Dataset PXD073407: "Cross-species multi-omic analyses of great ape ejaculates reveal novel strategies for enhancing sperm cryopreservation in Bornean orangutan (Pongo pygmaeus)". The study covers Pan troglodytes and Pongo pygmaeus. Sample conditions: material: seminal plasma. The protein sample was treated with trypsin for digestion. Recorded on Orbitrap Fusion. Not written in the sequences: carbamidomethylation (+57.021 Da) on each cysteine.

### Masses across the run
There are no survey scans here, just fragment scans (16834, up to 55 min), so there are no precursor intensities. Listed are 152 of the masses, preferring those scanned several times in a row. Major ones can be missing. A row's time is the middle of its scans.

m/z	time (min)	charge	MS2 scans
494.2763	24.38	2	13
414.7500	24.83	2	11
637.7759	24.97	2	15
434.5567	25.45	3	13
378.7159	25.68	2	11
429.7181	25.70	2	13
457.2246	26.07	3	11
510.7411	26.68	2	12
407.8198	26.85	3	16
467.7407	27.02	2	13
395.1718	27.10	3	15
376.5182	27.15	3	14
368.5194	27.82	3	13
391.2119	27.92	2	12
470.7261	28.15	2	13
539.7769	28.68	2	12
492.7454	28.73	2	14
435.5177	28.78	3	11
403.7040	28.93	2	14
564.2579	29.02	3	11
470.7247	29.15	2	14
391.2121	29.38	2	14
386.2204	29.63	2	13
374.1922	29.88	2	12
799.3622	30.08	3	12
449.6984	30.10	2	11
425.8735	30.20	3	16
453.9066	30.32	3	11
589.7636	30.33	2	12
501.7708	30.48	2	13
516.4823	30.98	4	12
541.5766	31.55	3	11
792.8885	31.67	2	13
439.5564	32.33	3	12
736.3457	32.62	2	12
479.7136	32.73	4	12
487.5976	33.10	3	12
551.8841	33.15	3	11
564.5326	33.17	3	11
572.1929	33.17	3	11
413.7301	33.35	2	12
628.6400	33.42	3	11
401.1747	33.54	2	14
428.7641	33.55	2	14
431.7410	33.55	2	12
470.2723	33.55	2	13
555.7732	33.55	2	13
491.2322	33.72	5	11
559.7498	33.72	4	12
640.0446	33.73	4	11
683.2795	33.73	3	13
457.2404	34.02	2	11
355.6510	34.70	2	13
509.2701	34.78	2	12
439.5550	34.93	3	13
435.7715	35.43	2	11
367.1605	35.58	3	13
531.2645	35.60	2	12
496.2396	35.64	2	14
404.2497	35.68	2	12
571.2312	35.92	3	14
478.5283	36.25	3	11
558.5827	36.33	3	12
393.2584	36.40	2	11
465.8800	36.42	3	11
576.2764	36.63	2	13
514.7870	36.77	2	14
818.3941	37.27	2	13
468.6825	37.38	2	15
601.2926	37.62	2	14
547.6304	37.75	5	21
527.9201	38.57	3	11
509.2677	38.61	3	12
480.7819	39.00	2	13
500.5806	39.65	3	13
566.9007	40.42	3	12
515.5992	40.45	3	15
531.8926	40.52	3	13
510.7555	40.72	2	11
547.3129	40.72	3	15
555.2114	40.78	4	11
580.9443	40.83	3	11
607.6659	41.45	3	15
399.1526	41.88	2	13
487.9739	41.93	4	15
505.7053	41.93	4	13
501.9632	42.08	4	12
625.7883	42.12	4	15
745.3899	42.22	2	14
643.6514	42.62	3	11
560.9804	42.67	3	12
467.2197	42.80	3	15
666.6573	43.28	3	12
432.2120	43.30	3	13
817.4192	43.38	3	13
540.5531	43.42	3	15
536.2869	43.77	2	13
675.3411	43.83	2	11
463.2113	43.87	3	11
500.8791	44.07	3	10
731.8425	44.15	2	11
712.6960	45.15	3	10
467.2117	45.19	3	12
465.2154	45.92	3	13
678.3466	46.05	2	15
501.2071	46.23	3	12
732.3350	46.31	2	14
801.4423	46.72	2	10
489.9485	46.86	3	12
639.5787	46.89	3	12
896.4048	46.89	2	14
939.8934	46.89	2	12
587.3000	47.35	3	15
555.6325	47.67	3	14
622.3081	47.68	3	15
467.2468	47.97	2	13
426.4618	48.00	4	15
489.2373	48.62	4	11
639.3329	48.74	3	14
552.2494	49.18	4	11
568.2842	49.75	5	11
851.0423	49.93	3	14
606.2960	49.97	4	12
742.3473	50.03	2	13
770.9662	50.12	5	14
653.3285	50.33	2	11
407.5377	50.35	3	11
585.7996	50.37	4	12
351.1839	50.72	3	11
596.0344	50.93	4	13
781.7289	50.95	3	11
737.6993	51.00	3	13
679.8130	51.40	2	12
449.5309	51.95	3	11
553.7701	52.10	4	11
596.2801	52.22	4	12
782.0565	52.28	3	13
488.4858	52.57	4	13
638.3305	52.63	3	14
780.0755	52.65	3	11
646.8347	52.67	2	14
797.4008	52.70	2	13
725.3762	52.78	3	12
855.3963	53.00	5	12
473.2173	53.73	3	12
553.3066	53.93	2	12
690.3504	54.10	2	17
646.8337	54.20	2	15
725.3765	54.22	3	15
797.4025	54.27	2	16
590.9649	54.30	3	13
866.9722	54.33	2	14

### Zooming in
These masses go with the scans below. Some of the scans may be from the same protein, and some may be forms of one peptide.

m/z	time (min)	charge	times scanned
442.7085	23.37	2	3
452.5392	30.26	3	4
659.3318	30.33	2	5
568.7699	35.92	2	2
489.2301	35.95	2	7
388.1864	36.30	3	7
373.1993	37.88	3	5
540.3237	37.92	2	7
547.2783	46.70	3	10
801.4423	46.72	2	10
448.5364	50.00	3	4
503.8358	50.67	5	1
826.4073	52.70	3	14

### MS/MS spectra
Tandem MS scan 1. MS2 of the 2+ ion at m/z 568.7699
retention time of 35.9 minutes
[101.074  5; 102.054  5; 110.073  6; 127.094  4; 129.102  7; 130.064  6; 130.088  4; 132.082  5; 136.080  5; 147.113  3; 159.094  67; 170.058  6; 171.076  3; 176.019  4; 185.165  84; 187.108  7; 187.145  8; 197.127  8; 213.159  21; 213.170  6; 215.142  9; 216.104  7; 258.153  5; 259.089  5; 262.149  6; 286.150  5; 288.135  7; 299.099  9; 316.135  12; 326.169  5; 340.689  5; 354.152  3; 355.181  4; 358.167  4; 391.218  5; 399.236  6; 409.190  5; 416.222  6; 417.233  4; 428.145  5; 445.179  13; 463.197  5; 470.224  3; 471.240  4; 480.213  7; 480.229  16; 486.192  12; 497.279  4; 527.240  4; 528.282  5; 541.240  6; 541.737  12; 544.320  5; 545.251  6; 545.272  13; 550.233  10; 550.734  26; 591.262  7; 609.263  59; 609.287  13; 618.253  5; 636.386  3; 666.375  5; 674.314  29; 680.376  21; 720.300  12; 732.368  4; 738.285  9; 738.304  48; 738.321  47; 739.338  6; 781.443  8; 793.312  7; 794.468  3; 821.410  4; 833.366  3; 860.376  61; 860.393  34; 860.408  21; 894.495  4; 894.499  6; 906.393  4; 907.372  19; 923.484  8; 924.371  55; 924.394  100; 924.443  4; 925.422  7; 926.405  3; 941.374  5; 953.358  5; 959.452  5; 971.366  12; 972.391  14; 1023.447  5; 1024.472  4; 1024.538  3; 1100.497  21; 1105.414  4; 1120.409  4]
Labelled peaks: E immonium (102.054); W immonium (159.094); a2+ (185.165); b2+ (213.159); y2+ (262.149); b3+ (399.236); y3+ (409.190); y4-CH4SO+ (416.222); y4-NH3+ (463.197); y4+ (480.229); b4+ (528.282); y5-H2O+ (591.262); y5+ (609.263); y6-H2O+ (720.300); y6+ (738.304); y7-H2O+ (906.393); y7-NH3+ (907.372); y7+ (924.394); y8-CH4SO+ (959.452); y8+ (1023.447)
Peptide matches:
- LVWEEAM[Oxidation]SR [99%]
Protein: Extracellular matrix protein 1 (CK820_G0046953, A0A2J8JJ71)

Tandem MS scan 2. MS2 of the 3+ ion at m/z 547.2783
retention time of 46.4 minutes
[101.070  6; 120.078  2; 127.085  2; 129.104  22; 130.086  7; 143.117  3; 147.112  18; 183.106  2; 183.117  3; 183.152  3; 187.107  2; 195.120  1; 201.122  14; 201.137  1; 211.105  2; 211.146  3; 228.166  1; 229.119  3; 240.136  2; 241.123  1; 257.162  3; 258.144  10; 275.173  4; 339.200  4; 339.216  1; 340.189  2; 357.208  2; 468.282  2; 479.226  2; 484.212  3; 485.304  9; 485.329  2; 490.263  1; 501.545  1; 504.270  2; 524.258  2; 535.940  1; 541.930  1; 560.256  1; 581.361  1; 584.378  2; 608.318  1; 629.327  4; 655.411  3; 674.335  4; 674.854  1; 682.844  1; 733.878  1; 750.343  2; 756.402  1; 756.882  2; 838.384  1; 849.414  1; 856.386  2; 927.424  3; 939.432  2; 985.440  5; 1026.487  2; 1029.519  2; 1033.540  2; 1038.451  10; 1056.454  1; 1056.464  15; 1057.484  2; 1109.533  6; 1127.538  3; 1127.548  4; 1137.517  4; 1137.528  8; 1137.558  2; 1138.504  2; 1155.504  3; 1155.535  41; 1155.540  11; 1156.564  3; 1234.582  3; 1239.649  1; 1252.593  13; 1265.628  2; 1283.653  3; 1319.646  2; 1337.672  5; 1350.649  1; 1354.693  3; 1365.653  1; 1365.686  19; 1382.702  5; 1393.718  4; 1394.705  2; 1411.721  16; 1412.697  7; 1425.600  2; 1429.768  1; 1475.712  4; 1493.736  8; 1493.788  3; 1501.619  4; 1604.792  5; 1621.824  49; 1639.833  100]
Labelled peaks: Q immonium (101.070); y1-H2O+ (129.104); y1-NH3+ (130.086); y1+ (147.112); a2+ (201.122); b2-H2O+ (211.105); b2+ (229.119); y2-H2O+ (257.162); a3+ (258.144); y2+ (275.173); int. LPQ (339.200); y4-NH3+ (468.282); y4+ (485.304); y14+++ (504.270); y9++ (524.258); y5+ (584.378); y11++ (629.327); y6+ (655.411); b9+ (985.440); y9-H2O+ (1029.519); b10-H2O+ (1038.451); b10+ (1056.464); a11+ (1127.538); b11-H2O+ (1137.528); b11-NH3+ (1138.504); b11+ (1155.535); b12-H2O+ (1234.582); y11-H2O+ (1239.649); b12+ (1252.593); y12-NH3+ (1337.672); y12+ (1354.693); b13+ (1365.686); y13-H2O+ (1393.718); y13-NH3+ (1394.705); y13+ (1411.721); b14-H2O+ (1475.712); b14+ (1493.736); y14-NH3+ (1493.788); precursor+ (1639.833)
Peptide matches:
- EVGPPLPQEAVPLQK with a calcium ion in place of two protons (+37.947 Da) (unlocalised) [90%]
Protein: Extracellular matrix protein 1 (CK820_G0046953, A0A2J8JJ71)

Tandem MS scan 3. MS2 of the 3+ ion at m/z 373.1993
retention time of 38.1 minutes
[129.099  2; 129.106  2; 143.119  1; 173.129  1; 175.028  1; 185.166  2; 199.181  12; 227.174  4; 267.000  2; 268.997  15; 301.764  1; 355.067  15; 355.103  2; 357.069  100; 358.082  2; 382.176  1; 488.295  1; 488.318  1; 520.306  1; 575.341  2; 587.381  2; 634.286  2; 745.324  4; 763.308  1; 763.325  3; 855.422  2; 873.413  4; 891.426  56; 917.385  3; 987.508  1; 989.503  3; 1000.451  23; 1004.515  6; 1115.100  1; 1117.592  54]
Labelled peaks: no ion series assigned
Peptide matches: not identified

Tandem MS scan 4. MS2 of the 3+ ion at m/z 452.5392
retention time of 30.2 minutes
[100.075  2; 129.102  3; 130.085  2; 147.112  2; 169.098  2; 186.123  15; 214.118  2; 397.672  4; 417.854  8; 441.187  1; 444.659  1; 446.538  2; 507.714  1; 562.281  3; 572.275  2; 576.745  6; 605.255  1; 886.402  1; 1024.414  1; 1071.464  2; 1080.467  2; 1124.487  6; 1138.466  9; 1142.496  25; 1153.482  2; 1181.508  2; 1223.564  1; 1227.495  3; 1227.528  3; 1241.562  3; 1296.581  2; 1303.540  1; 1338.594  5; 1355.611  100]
Labelled peaks: y1-H2O+ (129.102); y1-NH3+ (130.085); y1+ (147.112); a2+ (186.123); b2+ (214.118); precursor-H2O+++ (446.538); y5+ (562.281); b10+ (1024.414); y10+ (1071.464); y11-H2O+ (1124.487); b11+ (1138.466); y11+ (1142.496); y12+ (1241.562); precursor+ (1355.611)
Peptide matches:
- NVALVSGDTENAK with a calcium ion in place of two protons (+37.947 Da) (unlocalised) [90%]
Protein: Extracellular matrix protein 1 (CK820_G0046953, A0A2J8JJ71)

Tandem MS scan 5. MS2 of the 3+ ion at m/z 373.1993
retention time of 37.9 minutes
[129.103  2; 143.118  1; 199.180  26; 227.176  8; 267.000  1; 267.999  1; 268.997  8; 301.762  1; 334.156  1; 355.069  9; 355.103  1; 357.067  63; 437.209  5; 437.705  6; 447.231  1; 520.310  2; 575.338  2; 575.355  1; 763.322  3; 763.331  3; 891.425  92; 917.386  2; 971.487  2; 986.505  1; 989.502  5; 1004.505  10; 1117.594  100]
Labelled peaks: no ion series assigned
Peptide matches: none found

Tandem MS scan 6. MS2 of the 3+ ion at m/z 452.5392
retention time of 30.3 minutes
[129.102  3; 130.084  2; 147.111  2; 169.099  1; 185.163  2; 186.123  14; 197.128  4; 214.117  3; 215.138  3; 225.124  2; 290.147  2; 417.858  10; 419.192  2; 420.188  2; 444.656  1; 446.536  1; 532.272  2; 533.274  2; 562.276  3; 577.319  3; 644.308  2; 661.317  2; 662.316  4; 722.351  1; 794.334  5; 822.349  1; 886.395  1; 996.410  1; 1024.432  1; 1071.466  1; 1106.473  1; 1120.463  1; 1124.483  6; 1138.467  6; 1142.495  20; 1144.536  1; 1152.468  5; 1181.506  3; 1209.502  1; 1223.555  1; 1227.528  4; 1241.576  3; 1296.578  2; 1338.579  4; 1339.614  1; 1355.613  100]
Same precursor as scan 4 and at about the same time. Shared peaks include that scan's b2+, b10+, b11+, y1+, y5+, y10+, y11+ and y12+.
Labelled peaks: y1-H2O+ (129.102); y1+ (147.111); a2+ (186.123); b2+ (214.117); precursor-H2O+++ (446.536); y5+ (562.276); b8+ (794.334); b10+ (1024.432); y10+ (1071.466); b11-H2O+ (1120.463); y11-H2O+ (1124.483); b11+ (1138.467); y11+ (1142.495); a12+ (1181.506); b12+ (1209.502); y12-H2O+ (1223.555); y12+ (1241.576); precursor+ (1355.613)
Peptide matches:
- NVALVSGDTENAK plus a calcium ion in place of two protons (+37.947 Da), site not determined [90%]
Protein: Extracellular matrix protein 1 (CK820_G0046953, A0A2J8JJ71)

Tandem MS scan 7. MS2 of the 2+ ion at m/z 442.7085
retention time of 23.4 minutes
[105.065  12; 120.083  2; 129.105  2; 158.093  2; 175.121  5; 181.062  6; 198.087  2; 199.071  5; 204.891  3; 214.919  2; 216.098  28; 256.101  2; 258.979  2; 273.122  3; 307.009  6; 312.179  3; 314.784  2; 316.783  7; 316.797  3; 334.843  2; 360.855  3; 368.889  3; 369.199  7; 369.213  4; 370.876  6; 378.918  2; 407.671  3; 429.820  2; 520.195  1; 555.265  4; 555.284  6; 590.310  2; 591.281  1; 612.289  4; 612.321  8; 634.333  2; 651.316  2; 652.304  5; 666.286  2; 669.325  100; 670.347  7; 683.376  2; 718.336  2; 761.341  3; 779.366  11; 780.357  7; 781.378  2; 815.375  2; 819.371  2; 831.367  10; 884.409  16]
Labelled peaks: y1-NH3+ (158.093); y1+ (175.121); b2-H2O+ (198.087); b2-NH3+ (199.071); b2+ (216.098); b3+ (273.122); y2+ (312.179); y3+ (369.199); y4+ (555.284); y5+ (612.289); y6-NH3+ (652.304); y6+ (669.325); y7-NH3+ (780.357)
Peptide matches:
- SQGGWGHR [99%]
Protein: Extracellular matrix protein 1 (CK820_G0046953, A0A2J8JJ71)

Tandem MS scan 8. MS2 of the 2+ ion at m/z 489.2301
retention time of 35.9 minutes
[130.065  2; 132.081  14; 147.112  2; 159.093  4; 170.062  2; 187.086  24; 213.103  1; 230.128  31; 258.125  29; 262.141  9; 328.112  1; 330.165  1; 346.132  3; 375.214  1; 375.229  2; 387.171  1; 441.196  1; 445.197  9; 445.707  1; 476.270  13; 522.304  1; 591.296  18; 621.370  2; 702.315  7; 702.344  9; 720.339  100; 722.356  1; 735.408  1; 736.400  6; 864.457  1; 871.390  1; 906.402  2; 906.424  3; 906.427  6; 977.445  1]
Labelled peaks: y1+ (147.112); W immonium (159.093); a2+ (230.128); b2+ (258.125); y2+ (262.141); int. DTL (330.165); y3+ (375.229); b3+ (387.171); y7-NH3++ (445.197); y4+ (476.270); y5+ (591.296); y6-H2O+ (702.344); y6+ (720.339); y7+ (906.424)
Peptide matches:
- AWEDTLDK [99%]
Protein: Extracellular matrix protein 1 (CK820_G0046953, A0A2J8JJ71)

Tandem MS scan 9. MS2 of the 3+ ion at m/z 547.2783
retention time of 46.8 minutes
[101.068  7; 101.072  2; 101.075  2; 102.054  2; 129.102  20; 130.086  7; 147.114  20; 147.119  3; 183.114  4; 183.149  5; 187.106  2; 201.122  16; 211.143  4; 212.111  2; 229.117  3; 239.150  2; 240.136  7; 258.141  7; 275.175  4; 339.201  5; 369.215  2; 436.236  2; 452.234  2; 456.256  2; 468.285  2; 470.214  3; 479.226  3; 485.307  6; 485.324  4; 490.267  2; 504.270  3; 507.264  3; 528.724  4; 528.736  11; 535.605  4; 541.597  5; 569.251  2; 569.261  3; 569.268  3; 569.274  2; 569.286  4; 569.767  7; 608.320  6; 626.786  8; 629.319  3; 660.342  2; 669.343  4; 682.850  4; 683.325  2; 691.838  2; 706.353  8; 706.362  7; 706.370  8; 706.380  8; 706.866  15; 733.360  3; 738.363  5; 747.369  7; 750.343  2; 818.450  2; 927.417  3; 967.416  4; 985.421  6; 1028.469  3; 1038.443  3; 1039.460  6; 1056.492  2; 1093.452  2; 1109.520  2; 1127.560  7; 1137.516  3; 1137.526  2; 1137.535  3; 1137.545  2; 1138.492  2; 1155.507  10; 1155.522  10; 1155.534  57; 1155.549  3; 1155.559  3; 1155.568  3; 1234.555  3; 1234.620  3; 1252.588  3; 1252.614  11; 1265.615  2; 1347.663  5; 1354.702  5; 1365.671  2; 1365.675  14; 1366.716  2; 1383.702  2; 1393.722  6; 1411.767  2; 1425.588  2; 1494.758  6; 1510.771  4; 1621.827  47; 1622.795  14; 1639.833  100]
Same precursor as scan 2 and at about the same time. Shared peaks include scan 2's b12+, b13+, y1+, y2+, y4+, y11++, y12+ and y14+++.
Labelled peaks: Q immonium (101.072); a1+ (102.054); y1-H2O+ (129.102); y1-NH3+ (130.086); y1+ (147.114); a2+ (201.122); b2+ (229.117); a3+ (258.141); y2+ (275.175); int. LPQ (339.201); y4-NH3+ (468.285); y4+ (485.307); y14+++ (504.270); y11++ (629.319); y12-NH3++ (669.343); y13++ (706.370); b8+ (818.450); b9-H2O+ (967.416); b9+ (985.421); b10-H2O+ (1038.443); b10-NH3+ (1039.460); b11-H2O+ (1137.526); b11-NH3+ (1138.492); b11+ (1155.534); b12-H2O+ (1234.555); b12+ (1252.588); b13-H2O+ (1347.663); y12+ (1354.702); b13+ (1365.671); y13-H2O+ (1393.722); y14+ (1510.771); precursor+ (1639.833)
Peptide matches:
- EVGPPLPQEAVPLQK + a calcium ion in place of two protons (+37.947 Da) (site open) [90%]
Protein: Extracellular matrix protein 1 (CK820_G0046953, A0A2J8JJ71)

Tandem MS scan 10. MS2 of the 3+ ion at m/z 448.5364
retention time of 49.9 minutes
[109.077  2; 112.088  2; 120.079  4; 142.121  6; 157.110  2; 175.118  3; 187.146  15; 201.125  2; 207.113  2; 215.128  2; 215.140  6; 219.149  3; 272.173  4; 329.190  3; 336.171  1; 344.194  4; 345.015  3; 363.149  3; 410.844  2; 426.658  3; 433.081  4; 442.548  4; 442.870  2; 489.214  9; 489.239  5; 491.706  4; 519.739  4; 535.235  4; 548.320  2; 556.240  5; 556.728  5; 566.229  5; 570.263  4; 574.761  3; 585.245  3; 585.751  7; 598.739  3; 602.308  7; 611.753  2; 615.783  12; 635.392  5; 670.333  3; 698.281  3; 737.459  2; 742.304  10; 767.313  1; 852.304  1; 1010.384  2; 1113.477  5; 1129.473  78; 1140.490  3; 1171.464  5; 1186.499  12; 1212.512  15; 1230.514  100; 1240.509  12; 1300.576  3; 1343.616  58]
Labelled peaks: R-NH3 immonium (112.088); F immonium (120.079); y1-H2O+ (157.110); y1+ (175.118); a2+ (187.146); b2+ (215.140); y2+ (272.173); y3+ (329.190); b3-H2O+ (344.194); y10+++ (410.844); y7-NH3++ (426.658); precursor-NH3+++ (442.870); y8++ (491.706); y9-H2O++ (556.240); y9-NH3++ (556.728); y5+ (602.308); b6+ (742.304); y7-NH3+ (852.304); y9+ (1129.473); y10-H2O+ (1212.512); y10+ (1230.514)
Peptide matches:
- LTFINDLCGPR, carrying a calcium ion in place of two protons (+37.947 Da) at an undetermined site [90%]
Protein: Extracellular matrix protein 1 (CK820_G0046953, A0A2J8JJ71)

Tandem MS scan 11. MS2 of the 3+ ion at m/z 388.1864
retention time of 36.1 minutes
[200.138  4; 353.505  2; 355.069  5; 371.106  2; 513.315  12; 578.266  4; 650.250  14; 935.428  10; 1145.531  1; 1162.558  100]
Labelled peaks: a2+ (200.138); y4+ (513.315); b6+ (650.250); y8+ (935.428); precursor+ (1162.558)
Peptide matches:
- NLPATDPLQR, carrying a calcium ion in place of two protons (+37.947 Da) at an undetermined site [35%]
Protein: Extracellular matrix protein 1 (CK820_G0046953, A0A2J8JJ71), if the peptide is right

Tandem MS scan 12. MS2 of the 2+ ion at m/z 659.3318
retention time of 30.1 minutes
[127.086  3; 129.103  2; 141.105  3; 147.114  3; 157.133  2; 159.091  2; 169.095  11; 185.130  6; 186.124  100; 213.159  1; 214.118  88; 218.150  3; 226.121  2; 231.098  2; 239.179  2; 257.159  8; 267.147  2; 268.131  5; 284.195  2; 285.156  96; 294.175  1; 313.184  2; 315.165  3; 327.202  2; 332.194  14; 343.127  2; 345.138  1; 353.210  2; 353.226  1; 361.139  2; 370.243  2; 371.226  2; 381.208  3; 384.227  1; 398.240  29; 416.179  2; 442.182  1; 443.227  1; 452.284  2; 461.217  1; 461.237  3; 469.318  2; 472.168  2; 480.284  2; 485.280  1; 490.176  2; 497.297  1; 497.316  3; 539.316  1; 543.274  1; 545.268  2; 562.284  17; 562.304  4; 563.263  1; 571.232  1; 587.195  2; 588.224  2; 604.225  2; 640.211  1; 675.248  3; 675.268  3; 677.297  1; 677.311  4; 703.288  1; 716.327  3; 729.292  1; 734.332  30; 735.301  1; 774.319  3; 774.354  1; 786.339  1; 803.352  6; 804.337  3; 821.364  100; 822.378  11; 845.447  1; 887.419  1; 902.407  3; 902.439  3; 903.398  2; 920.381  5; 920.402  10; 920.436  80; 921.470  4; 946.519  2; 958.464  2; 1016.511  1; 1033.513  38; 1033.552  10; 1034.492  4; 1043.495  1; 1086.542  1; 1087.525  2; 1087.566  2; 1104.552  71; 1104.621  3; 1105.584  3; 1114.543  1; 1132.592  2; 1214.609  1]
Against scan 4, this peptide measures about 37.95 Da lighter. The peaks in common include that scan's b2+, y1+ and y5+. Moved by the same mass: scan 4's y10+ to 1033.513, y11+ to 1104.552.
Labelled peaks: y1-H2O+ (129.103); y1+ (147.114); int. AL-CO (157.133); int. AL (185.130); a2+ (186.124); int. LV (213.159); b2+ (214.118); y2+ (218.150); int. TE (231.098); a3+ (257.159); b3-H2O+ (267.147); b3-NH3+ (268.131); int. VAL (284.195); b3+ (285.156); y3-NH3+ (315.165); y3+ (332.194); int. TEN (345.138); int. SGDT (361.139); a4+ (370.243); int. ALVS (371.226); b4-NH3+ (381.208); b4+ (398.240); int. TENA (416.179); y4-H2O+ (443.227); y4+ (461.237); a5+ (469.318); b5-NH3+ (480.284); b5+ (497.316); y5+ (562.284); y6+ (677.311); y7-H2O+ (716.327); y7+ (734.332); y8-H2O+ (803.352); y8-NH3+ (804.337); y8+ (821.364); y9-NH3+ (903.398); y9+ (920.436); y10+ (1033.513); y11-H2O+ (1086.542); y11-NH3+ (1087.525); y11+ (1104.552)
Peptide matches:
- NVALVSGDTENAK [99%]
Protein: Extracellular matrix protein 1 (CK820_G0046953, A0A2J8JJ71)

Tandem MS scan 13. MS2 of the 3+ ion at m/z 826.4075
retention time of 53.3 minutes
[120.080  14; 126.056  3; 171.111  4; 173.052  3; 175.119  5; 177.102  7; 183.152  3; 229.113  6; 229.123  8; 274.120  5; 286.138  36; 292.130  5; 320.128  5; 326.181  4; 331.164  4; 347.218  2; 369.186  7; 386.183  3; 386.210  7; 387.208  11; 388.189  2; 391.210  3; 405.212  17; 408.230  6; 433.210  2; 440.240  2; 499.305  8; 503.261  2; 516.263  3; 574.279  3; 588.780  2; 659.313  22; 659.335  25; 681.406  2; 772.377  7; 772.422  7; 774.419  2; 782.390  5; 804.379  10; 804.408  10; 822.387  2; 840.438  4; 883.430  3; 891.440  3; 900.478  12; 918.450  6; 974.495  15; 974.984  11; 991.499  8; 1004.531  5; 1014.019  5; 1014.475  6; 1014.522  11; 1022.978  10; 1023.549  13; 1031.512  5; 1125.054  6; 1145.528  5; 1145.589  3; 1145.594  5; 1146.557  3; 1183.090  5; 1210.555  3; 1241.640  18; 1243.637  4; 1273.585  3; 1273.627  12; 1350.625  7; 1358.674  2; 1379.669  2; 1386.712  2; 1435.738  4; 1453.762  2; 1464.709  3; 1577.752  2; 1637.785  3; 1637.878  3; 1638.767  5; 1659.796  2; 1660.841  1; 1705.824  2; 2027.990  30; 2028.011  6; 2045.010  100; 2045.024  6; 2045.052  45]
Labelled peaks: F immonium (120.080); y1+ (175.119); b2+ (229.123); b3+ (286.138); y3-NH3+ (369.186); y3+ (386.210); int. ICL (387.208); a4+ (405.212); b4+ (433.210); y4+ (499.305); y5+ (659.335); y6+ (772.422); b8+ (840.438); y7-NH3+ (883.430); y7+ (900.478); y17++ (974.495); y18-H2O++ (1014.019); y8+ (1014.522); y20++ (1125.054); y10+ (1241.640); b13+ (1350.625); y12-H2O+ (1435.738); b15+ (1577.752); y14+ (1637.785); b16+ (1705.824); y18-NH3+ (2028.011); y18+ (2045.024)
Peptide matches:
- LDGFPPGRPSPDNLNQICLPNR [99%]
Protein: Extracellular matrix protein 1 (CK820_G0046953, A0A2J8JJ71)

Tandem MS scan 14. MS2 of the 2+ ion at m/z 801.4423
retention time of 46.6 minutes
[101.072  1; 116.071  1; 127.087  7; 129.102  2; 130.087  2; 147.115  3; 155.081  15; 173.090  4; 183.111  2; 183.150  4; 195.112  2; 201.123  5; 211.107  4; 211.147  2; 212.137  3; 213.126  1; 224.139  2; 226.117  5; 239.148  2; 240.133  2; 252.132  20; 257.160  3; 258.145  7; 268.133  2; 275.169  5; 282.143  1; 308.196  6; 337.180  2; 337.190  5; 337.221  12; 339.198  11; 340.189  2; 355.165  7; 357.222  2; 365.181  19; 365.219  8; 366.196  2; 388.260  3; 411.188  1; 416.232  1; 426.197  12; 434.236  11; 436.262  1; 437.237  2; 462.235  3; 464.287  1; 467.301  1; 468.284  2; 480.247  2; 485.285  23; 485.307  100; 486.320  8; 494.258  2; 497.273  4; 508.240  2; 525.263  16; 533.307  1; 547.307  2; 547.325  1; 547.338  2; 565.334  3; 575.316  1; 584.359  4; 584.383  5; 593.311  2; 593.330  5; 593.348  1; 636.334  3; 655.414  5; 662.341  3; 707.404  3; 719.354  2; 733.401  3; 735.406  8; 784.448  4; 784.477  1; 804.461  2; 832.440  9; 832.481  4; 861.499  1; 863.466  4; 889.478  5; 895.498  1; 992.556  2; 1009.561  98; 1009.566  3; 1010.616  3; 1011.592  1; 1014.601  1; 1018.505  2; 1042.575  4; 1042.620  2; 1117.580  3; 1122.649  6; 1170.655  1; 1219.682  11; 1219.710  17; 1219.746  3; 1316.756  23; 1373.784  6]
Relative to scan 2, the neutral mass is about 37.94 Da lighter. Shared peaks include scan 2's y1+, y2+, y4+, y5+ and y6+. Moved by the same mass: that scan's b10+ to 1018.505, b11+ to 1117.580, y12+ to 1316.756, y13+ to 1373.784.
Labelled peaks: Q immonium (101.072); y1-H2O+ (129.102); y1-NH3+ (130.087); y1+ (147.115); a2+ (201.123); b2-H2O+ (211.107); y2-H2O+ (257.160); a3+ (258.145); b3-H2O+ (268.133); y2+ (275.169); int. PPL (308.196); b4-H2O+ (365.181); int. GPPL (365.219); y3+ (388.260); int. PQEA (426.197); b5-H2O+ (462.235); y4-H2O+ (467.301); y4-NH3+ (468.284); b5+ (480.247); y4+ (485.307); int. PQEAV (525.263); int. PPLPQ (533.307); a6+ (565.334); b6-H2O+ (575.316); y5+ (584.383); b6+ (593.330); int. PLPQEA (636.334); y6+ (655.414); y7+ (784.448); y8-NH3+ (895.498); y9-NH3+ (992.556); y9+ (1009.566); b10+ (1018.505); b11+ (1117.580); y10+ (1122.649); y11+ (1219.710); y12+ (1316.756); y13+ (1373.784)
Peptide matches:
- EVGPPLPQEAVPLQK [99%]
Protein: Extracellular matrix protein 1 (CK820_G0046953, A0A2J8JJ71)

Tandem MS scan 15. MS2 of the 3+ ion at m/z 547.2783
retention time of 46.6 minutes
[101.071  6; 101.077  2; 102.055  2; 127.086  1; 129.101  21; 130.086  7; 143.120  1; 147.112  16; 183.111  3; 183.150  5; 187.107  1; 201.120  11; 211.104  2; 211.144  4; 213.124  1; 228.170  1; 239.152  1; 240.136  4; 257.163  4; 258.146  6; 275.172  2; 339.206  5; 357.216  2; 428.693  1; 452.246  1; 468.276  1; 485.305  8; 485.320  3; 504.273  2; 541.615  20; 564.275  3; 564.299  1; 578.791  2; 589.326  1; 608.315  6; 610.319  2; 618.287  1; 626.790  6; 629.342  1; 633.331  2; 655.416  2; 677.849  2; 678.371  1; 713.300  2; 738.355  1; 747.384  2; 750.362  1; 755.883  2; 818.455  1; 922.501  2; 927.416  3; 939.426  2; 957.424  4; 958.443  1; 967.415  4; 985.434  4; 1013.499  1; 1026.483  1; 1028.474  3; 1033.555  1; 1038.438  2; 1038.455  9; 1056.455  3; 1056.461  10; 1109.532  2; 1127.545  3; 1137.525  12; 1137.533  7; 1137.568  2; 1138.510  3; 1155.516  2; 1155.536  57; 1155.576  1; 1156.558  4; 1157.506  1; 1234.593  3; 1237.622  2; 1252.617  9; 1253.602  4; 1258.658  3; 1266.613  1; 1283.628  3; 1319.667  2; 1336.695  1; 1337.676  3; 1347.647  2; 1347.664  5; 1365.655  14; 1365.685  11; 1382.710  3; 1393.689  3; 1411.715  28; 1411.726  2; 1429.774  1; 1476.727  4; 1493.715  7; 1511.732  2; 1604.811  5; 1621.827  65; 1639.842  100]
Compared with scan 14, the neutral mass is about 37.94 Da heavier. Recurring here: scan 14's y1+, y2+, y4+ and y6+. Moved by the same mass: scan 14's b10+ to 1056.461, b11+ to 1155.536, y13+ to 1411.726.
Labelled peaks: Q immonium (101.071); a1+ (102.055); y1-H2O+ (129.101); y1-NH3+ (130.086); y1+ (147.112); a2+ (201.120); b2-H2O+ (211.104); a3+ (258.146); y2+ (275.172); y4-NH3+ (468.276); y4+ (485.305); y14+++ (504.273); precursor-NH3+++ (541.615); y11++ (629.342); y6+ (655.416); y12++ (677.849); y14-NH3++ (747.384); b8+ (818.455); b9-H2O+ (967.415); b9+ (985.434); a10+ (1028.474); b10-H2O+ (1038.455); b10+ (1056.461); a11+ (1127.545); b11-H2O+ (1137.533); b11-NH3+ (1138.510); b11+ (1155.536); b12-H2O+ (1234.593); b12+ (1252.617); y12-H2O+ (1336.695); y12-NH3+ (1337.676); b13-H2O+ (1347.664); b13+ (1365.685); y13+ (1411.726); b14-NH3+ (1476.727); b14+ (1493.715); precursor+ (1639.842)
Peptide matches:
- EVGPPLPQEAVPLQK with a potassium ion in place of a proton (+37.956 Da) (unlocalised) [90%]
Protein: Extracellular matrix protein 1 (CK820_G0046953, A0A2J8JJ71)

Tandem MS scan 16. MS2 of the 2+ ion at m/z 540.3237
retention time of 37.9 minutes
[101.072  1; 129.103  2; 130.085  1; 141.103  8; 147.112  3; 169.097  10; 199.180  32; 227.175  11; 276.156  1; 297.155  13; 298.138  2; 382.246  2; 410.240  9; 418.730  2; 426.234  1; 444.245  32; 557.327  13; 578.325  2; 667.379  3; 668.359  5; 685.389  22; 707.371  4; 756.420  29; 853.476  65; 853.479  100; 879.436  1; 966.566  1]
Labelled peaks: Q immonium (101.072); y1-H2O+ (129.103); y1-NH3+ (130.085); int. PA-CO (141.103); y1+ (147.112); int. PA (169.097); a2+ (199.180); b2+ (227.175); y2+ (276.156); int. PAQ (297.155); int. PAE (298.138); int. LPAQ (410.240); y8-NH3++ (418.730); y4-H2O+ (426.234); y4+ (444.245); y5+ (557.327); int. PAQLPA (578.325); y6-H2O+ (667.379); y6-NH3+ (668.359); y6+ (685.389); y7+ (756.420); y8+ (853.479); y9+ (966.566)
Peptide matches:
- LLPAQLPAEK [99%]
Protein: Extracellular matrix protein 1 (CK820_G0046953, A0A2J8JJ71)

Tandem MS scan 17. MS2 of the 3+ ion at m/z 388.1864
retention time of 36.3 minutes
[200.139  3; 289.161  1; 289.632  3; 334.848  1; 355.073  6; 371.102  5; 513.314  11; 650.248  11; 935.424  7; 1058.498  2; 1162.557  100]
Labelled peaks: a2+ (200.139); y4+ (513.314); b6+ (650.248); y8+ (935.424); precursor+ (1162.557)
Peptide matches:
- NLPATDPLQR + a calcium ion in place of two protons (+37.947 Da) (site open) [40%]
Protein: Extracellular matrix protein 1 (CK820_G0046953, A0A2J8JJ71), if the peptide is right

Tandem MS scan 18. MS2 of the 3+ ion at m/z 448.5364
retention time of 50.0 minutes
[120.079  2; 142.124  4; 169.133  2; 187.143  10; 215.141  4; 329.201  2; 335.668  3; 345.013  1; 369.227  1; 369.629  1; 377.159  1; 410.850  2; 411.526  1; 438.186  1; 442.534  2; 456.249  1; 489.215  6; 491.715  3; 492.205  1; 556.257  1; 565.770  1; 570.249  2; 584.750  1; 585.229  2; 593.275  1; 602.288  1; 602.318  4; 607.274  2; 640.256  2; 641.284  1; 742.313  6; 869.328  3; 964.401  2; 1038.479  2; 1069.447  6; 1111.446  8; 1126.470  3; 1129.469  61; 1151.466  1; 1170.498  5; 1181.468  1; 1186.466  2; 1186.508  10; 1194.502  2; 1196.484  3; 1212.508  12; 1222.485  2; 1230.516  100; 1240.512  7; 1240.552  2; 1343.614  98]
Same precursor as scan 10 and at about the same time. Shared peaks include that scan's b2+, b6+, y5+, y8++, y9+, y10+ and y10+++.
Labelled peaks: F immonium (120.079); a2+ (187.143); b2+ (215.141); y3+ (329.201); y6-NH3++ (369.629); y10+++ (410.850); precursor-H2O+++ (442.534); y4+ (489.215); y8++ (491.715); y5+ (602.318); b6+ (742.313); y7+ (869.328); y8-H2O+ (964.401); y9-H2O+ (1111.446); y9+ (1129.469); b10-H2O+ (1151.466); y10-H2O+ (1212.508); y10+ (1230.516); precursor+ (1343.614)
Peptide matches:
- LTFINDLCGPR, carrying a calcium ion in place of two protons (+37.947 Da) at an undetermined site [80%]
Protein: Extracellular matrix protein 1 (CK820_G0046953, A0A2J8JJ71), if the peptide is right

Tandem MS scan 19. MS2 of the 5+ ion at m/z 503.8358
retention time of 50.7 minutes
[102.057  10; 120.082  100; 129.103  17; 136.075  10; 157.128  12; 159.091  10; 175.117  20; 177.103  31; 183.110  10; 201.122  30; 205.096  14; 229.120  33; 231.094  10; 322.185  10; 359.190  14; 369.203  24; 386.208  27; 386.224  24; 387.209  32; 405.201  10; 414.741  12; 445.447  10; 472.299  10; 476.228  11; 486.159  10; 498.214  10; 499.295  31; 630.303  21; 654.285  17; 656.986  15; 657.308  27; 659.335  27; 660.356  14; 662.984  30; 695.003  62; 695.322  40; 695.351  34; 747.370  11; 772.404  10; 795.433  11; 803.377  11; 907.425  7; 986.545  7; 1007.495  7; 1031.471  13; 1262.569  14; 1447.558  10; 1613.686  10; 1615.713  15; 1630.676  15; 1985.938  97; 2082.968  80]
Labelled peaks: F immonium (120.082); y1+ (175.117); int. GF-CO (177.103); a2+ (201.122); int. GF (205.096); b2+ (229.120); y3+ (386.208); y4+ (499.295); y16+++ (630.303); y5+ (659.335); y18+++ (695.003); y6+ (772.404); y15-H2O++ (907.425); b10-NH3+ (1007.495); b15+ (1615.713); y17+ (1985.938); y18+ (2082.968)
Peptide matches:
- LDGFPPGRPSPDNLNQICLPNR, carrying a calcium ion in place of two protons (+37.947 Da) at an undetermined site [40%]
Protein: Extracellular matrix protein 1 (CK820_G0046953, A0A2J8JJ71), if the peptide is right

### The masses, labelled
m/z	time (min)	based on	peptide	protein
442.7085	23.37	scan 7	SQGGWGHR	Extracellular matrix protein 1 (A0A2J8JJ71)
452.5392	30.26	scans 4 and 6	NVALVSGDTENAK with a calcium ion in place of two protons (+37.947 Da); the site is not settled	Extracellular matrix protein 1 (A0A2J8JJ71)
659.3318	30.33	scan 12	NVALVSGDTENAK	Extracellular matrix protein 1 (A0A2J8JJ71)
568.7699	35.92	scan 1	LVWEEAM[Oxidation]SR	Extracellular matrix protein 1 (A0A2J8JJ71)
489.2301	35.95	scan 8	AWEDTLDK	Extracellular matrix protein 1 (A0A2J8JJ71)
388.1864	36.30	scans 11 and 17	NLPATDPLQR with a calcium ion in place of two protons (+37.947 Da); the site is not settled (only a guess)	Extracellular matrix protein 1 (A0A2J8JJ71), if the peptide is right
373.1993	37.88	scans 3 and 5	no label	-
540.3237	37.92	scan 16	LLPAQLPAEK	Extracellular matrix protein 1 (A0A2J8JJ71)
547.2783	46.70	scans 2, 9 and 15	EVGPPLPQEAVPLQK with a calcium ion in place of two protons (+37.947 Da) (unlocalised)	Extracellular matrix protein 1 (A0A2J8JJ71)
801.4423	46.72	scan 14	EVGPPLPQEAVPLQK	Extracellular matrix protein 1 (A0A2J8JJ71)
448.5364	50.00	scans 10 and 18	LTFINDLCGPR plus a calcium ion in place of two protons (+37.947 Da), site not determined	Extracellular matrix protein 1 (A0A2J8JJ71)
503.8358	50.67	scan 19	LDGFPPGRPSPDNLNQICLPNR + a calcium ion in place of two protons (+37.947 Da) (site open) (only a guess)	Extracellular matrix protein 1 (A0A2J8JJ71), if the peptide is right
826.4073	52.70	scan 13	LDGFPPGRPSPDNLNQICLPNR	Extracellular matrix protein 1 (A0A2J8JJ71)

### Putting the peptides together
- Scans 1, 2, 4, 6, 7, 8, 9, 10, 12, 13, 14, 15 and 16: 8 peptides of Extracellular matrix protein 1 (CK820_G0046953, A0A2J8JJ71). These scans cover residues 118-142, 183-212, 262-270, 388-395, 493-503 and 533-545 of its 567 residues. Scans 11, 17, 18 and 19 may belong here too.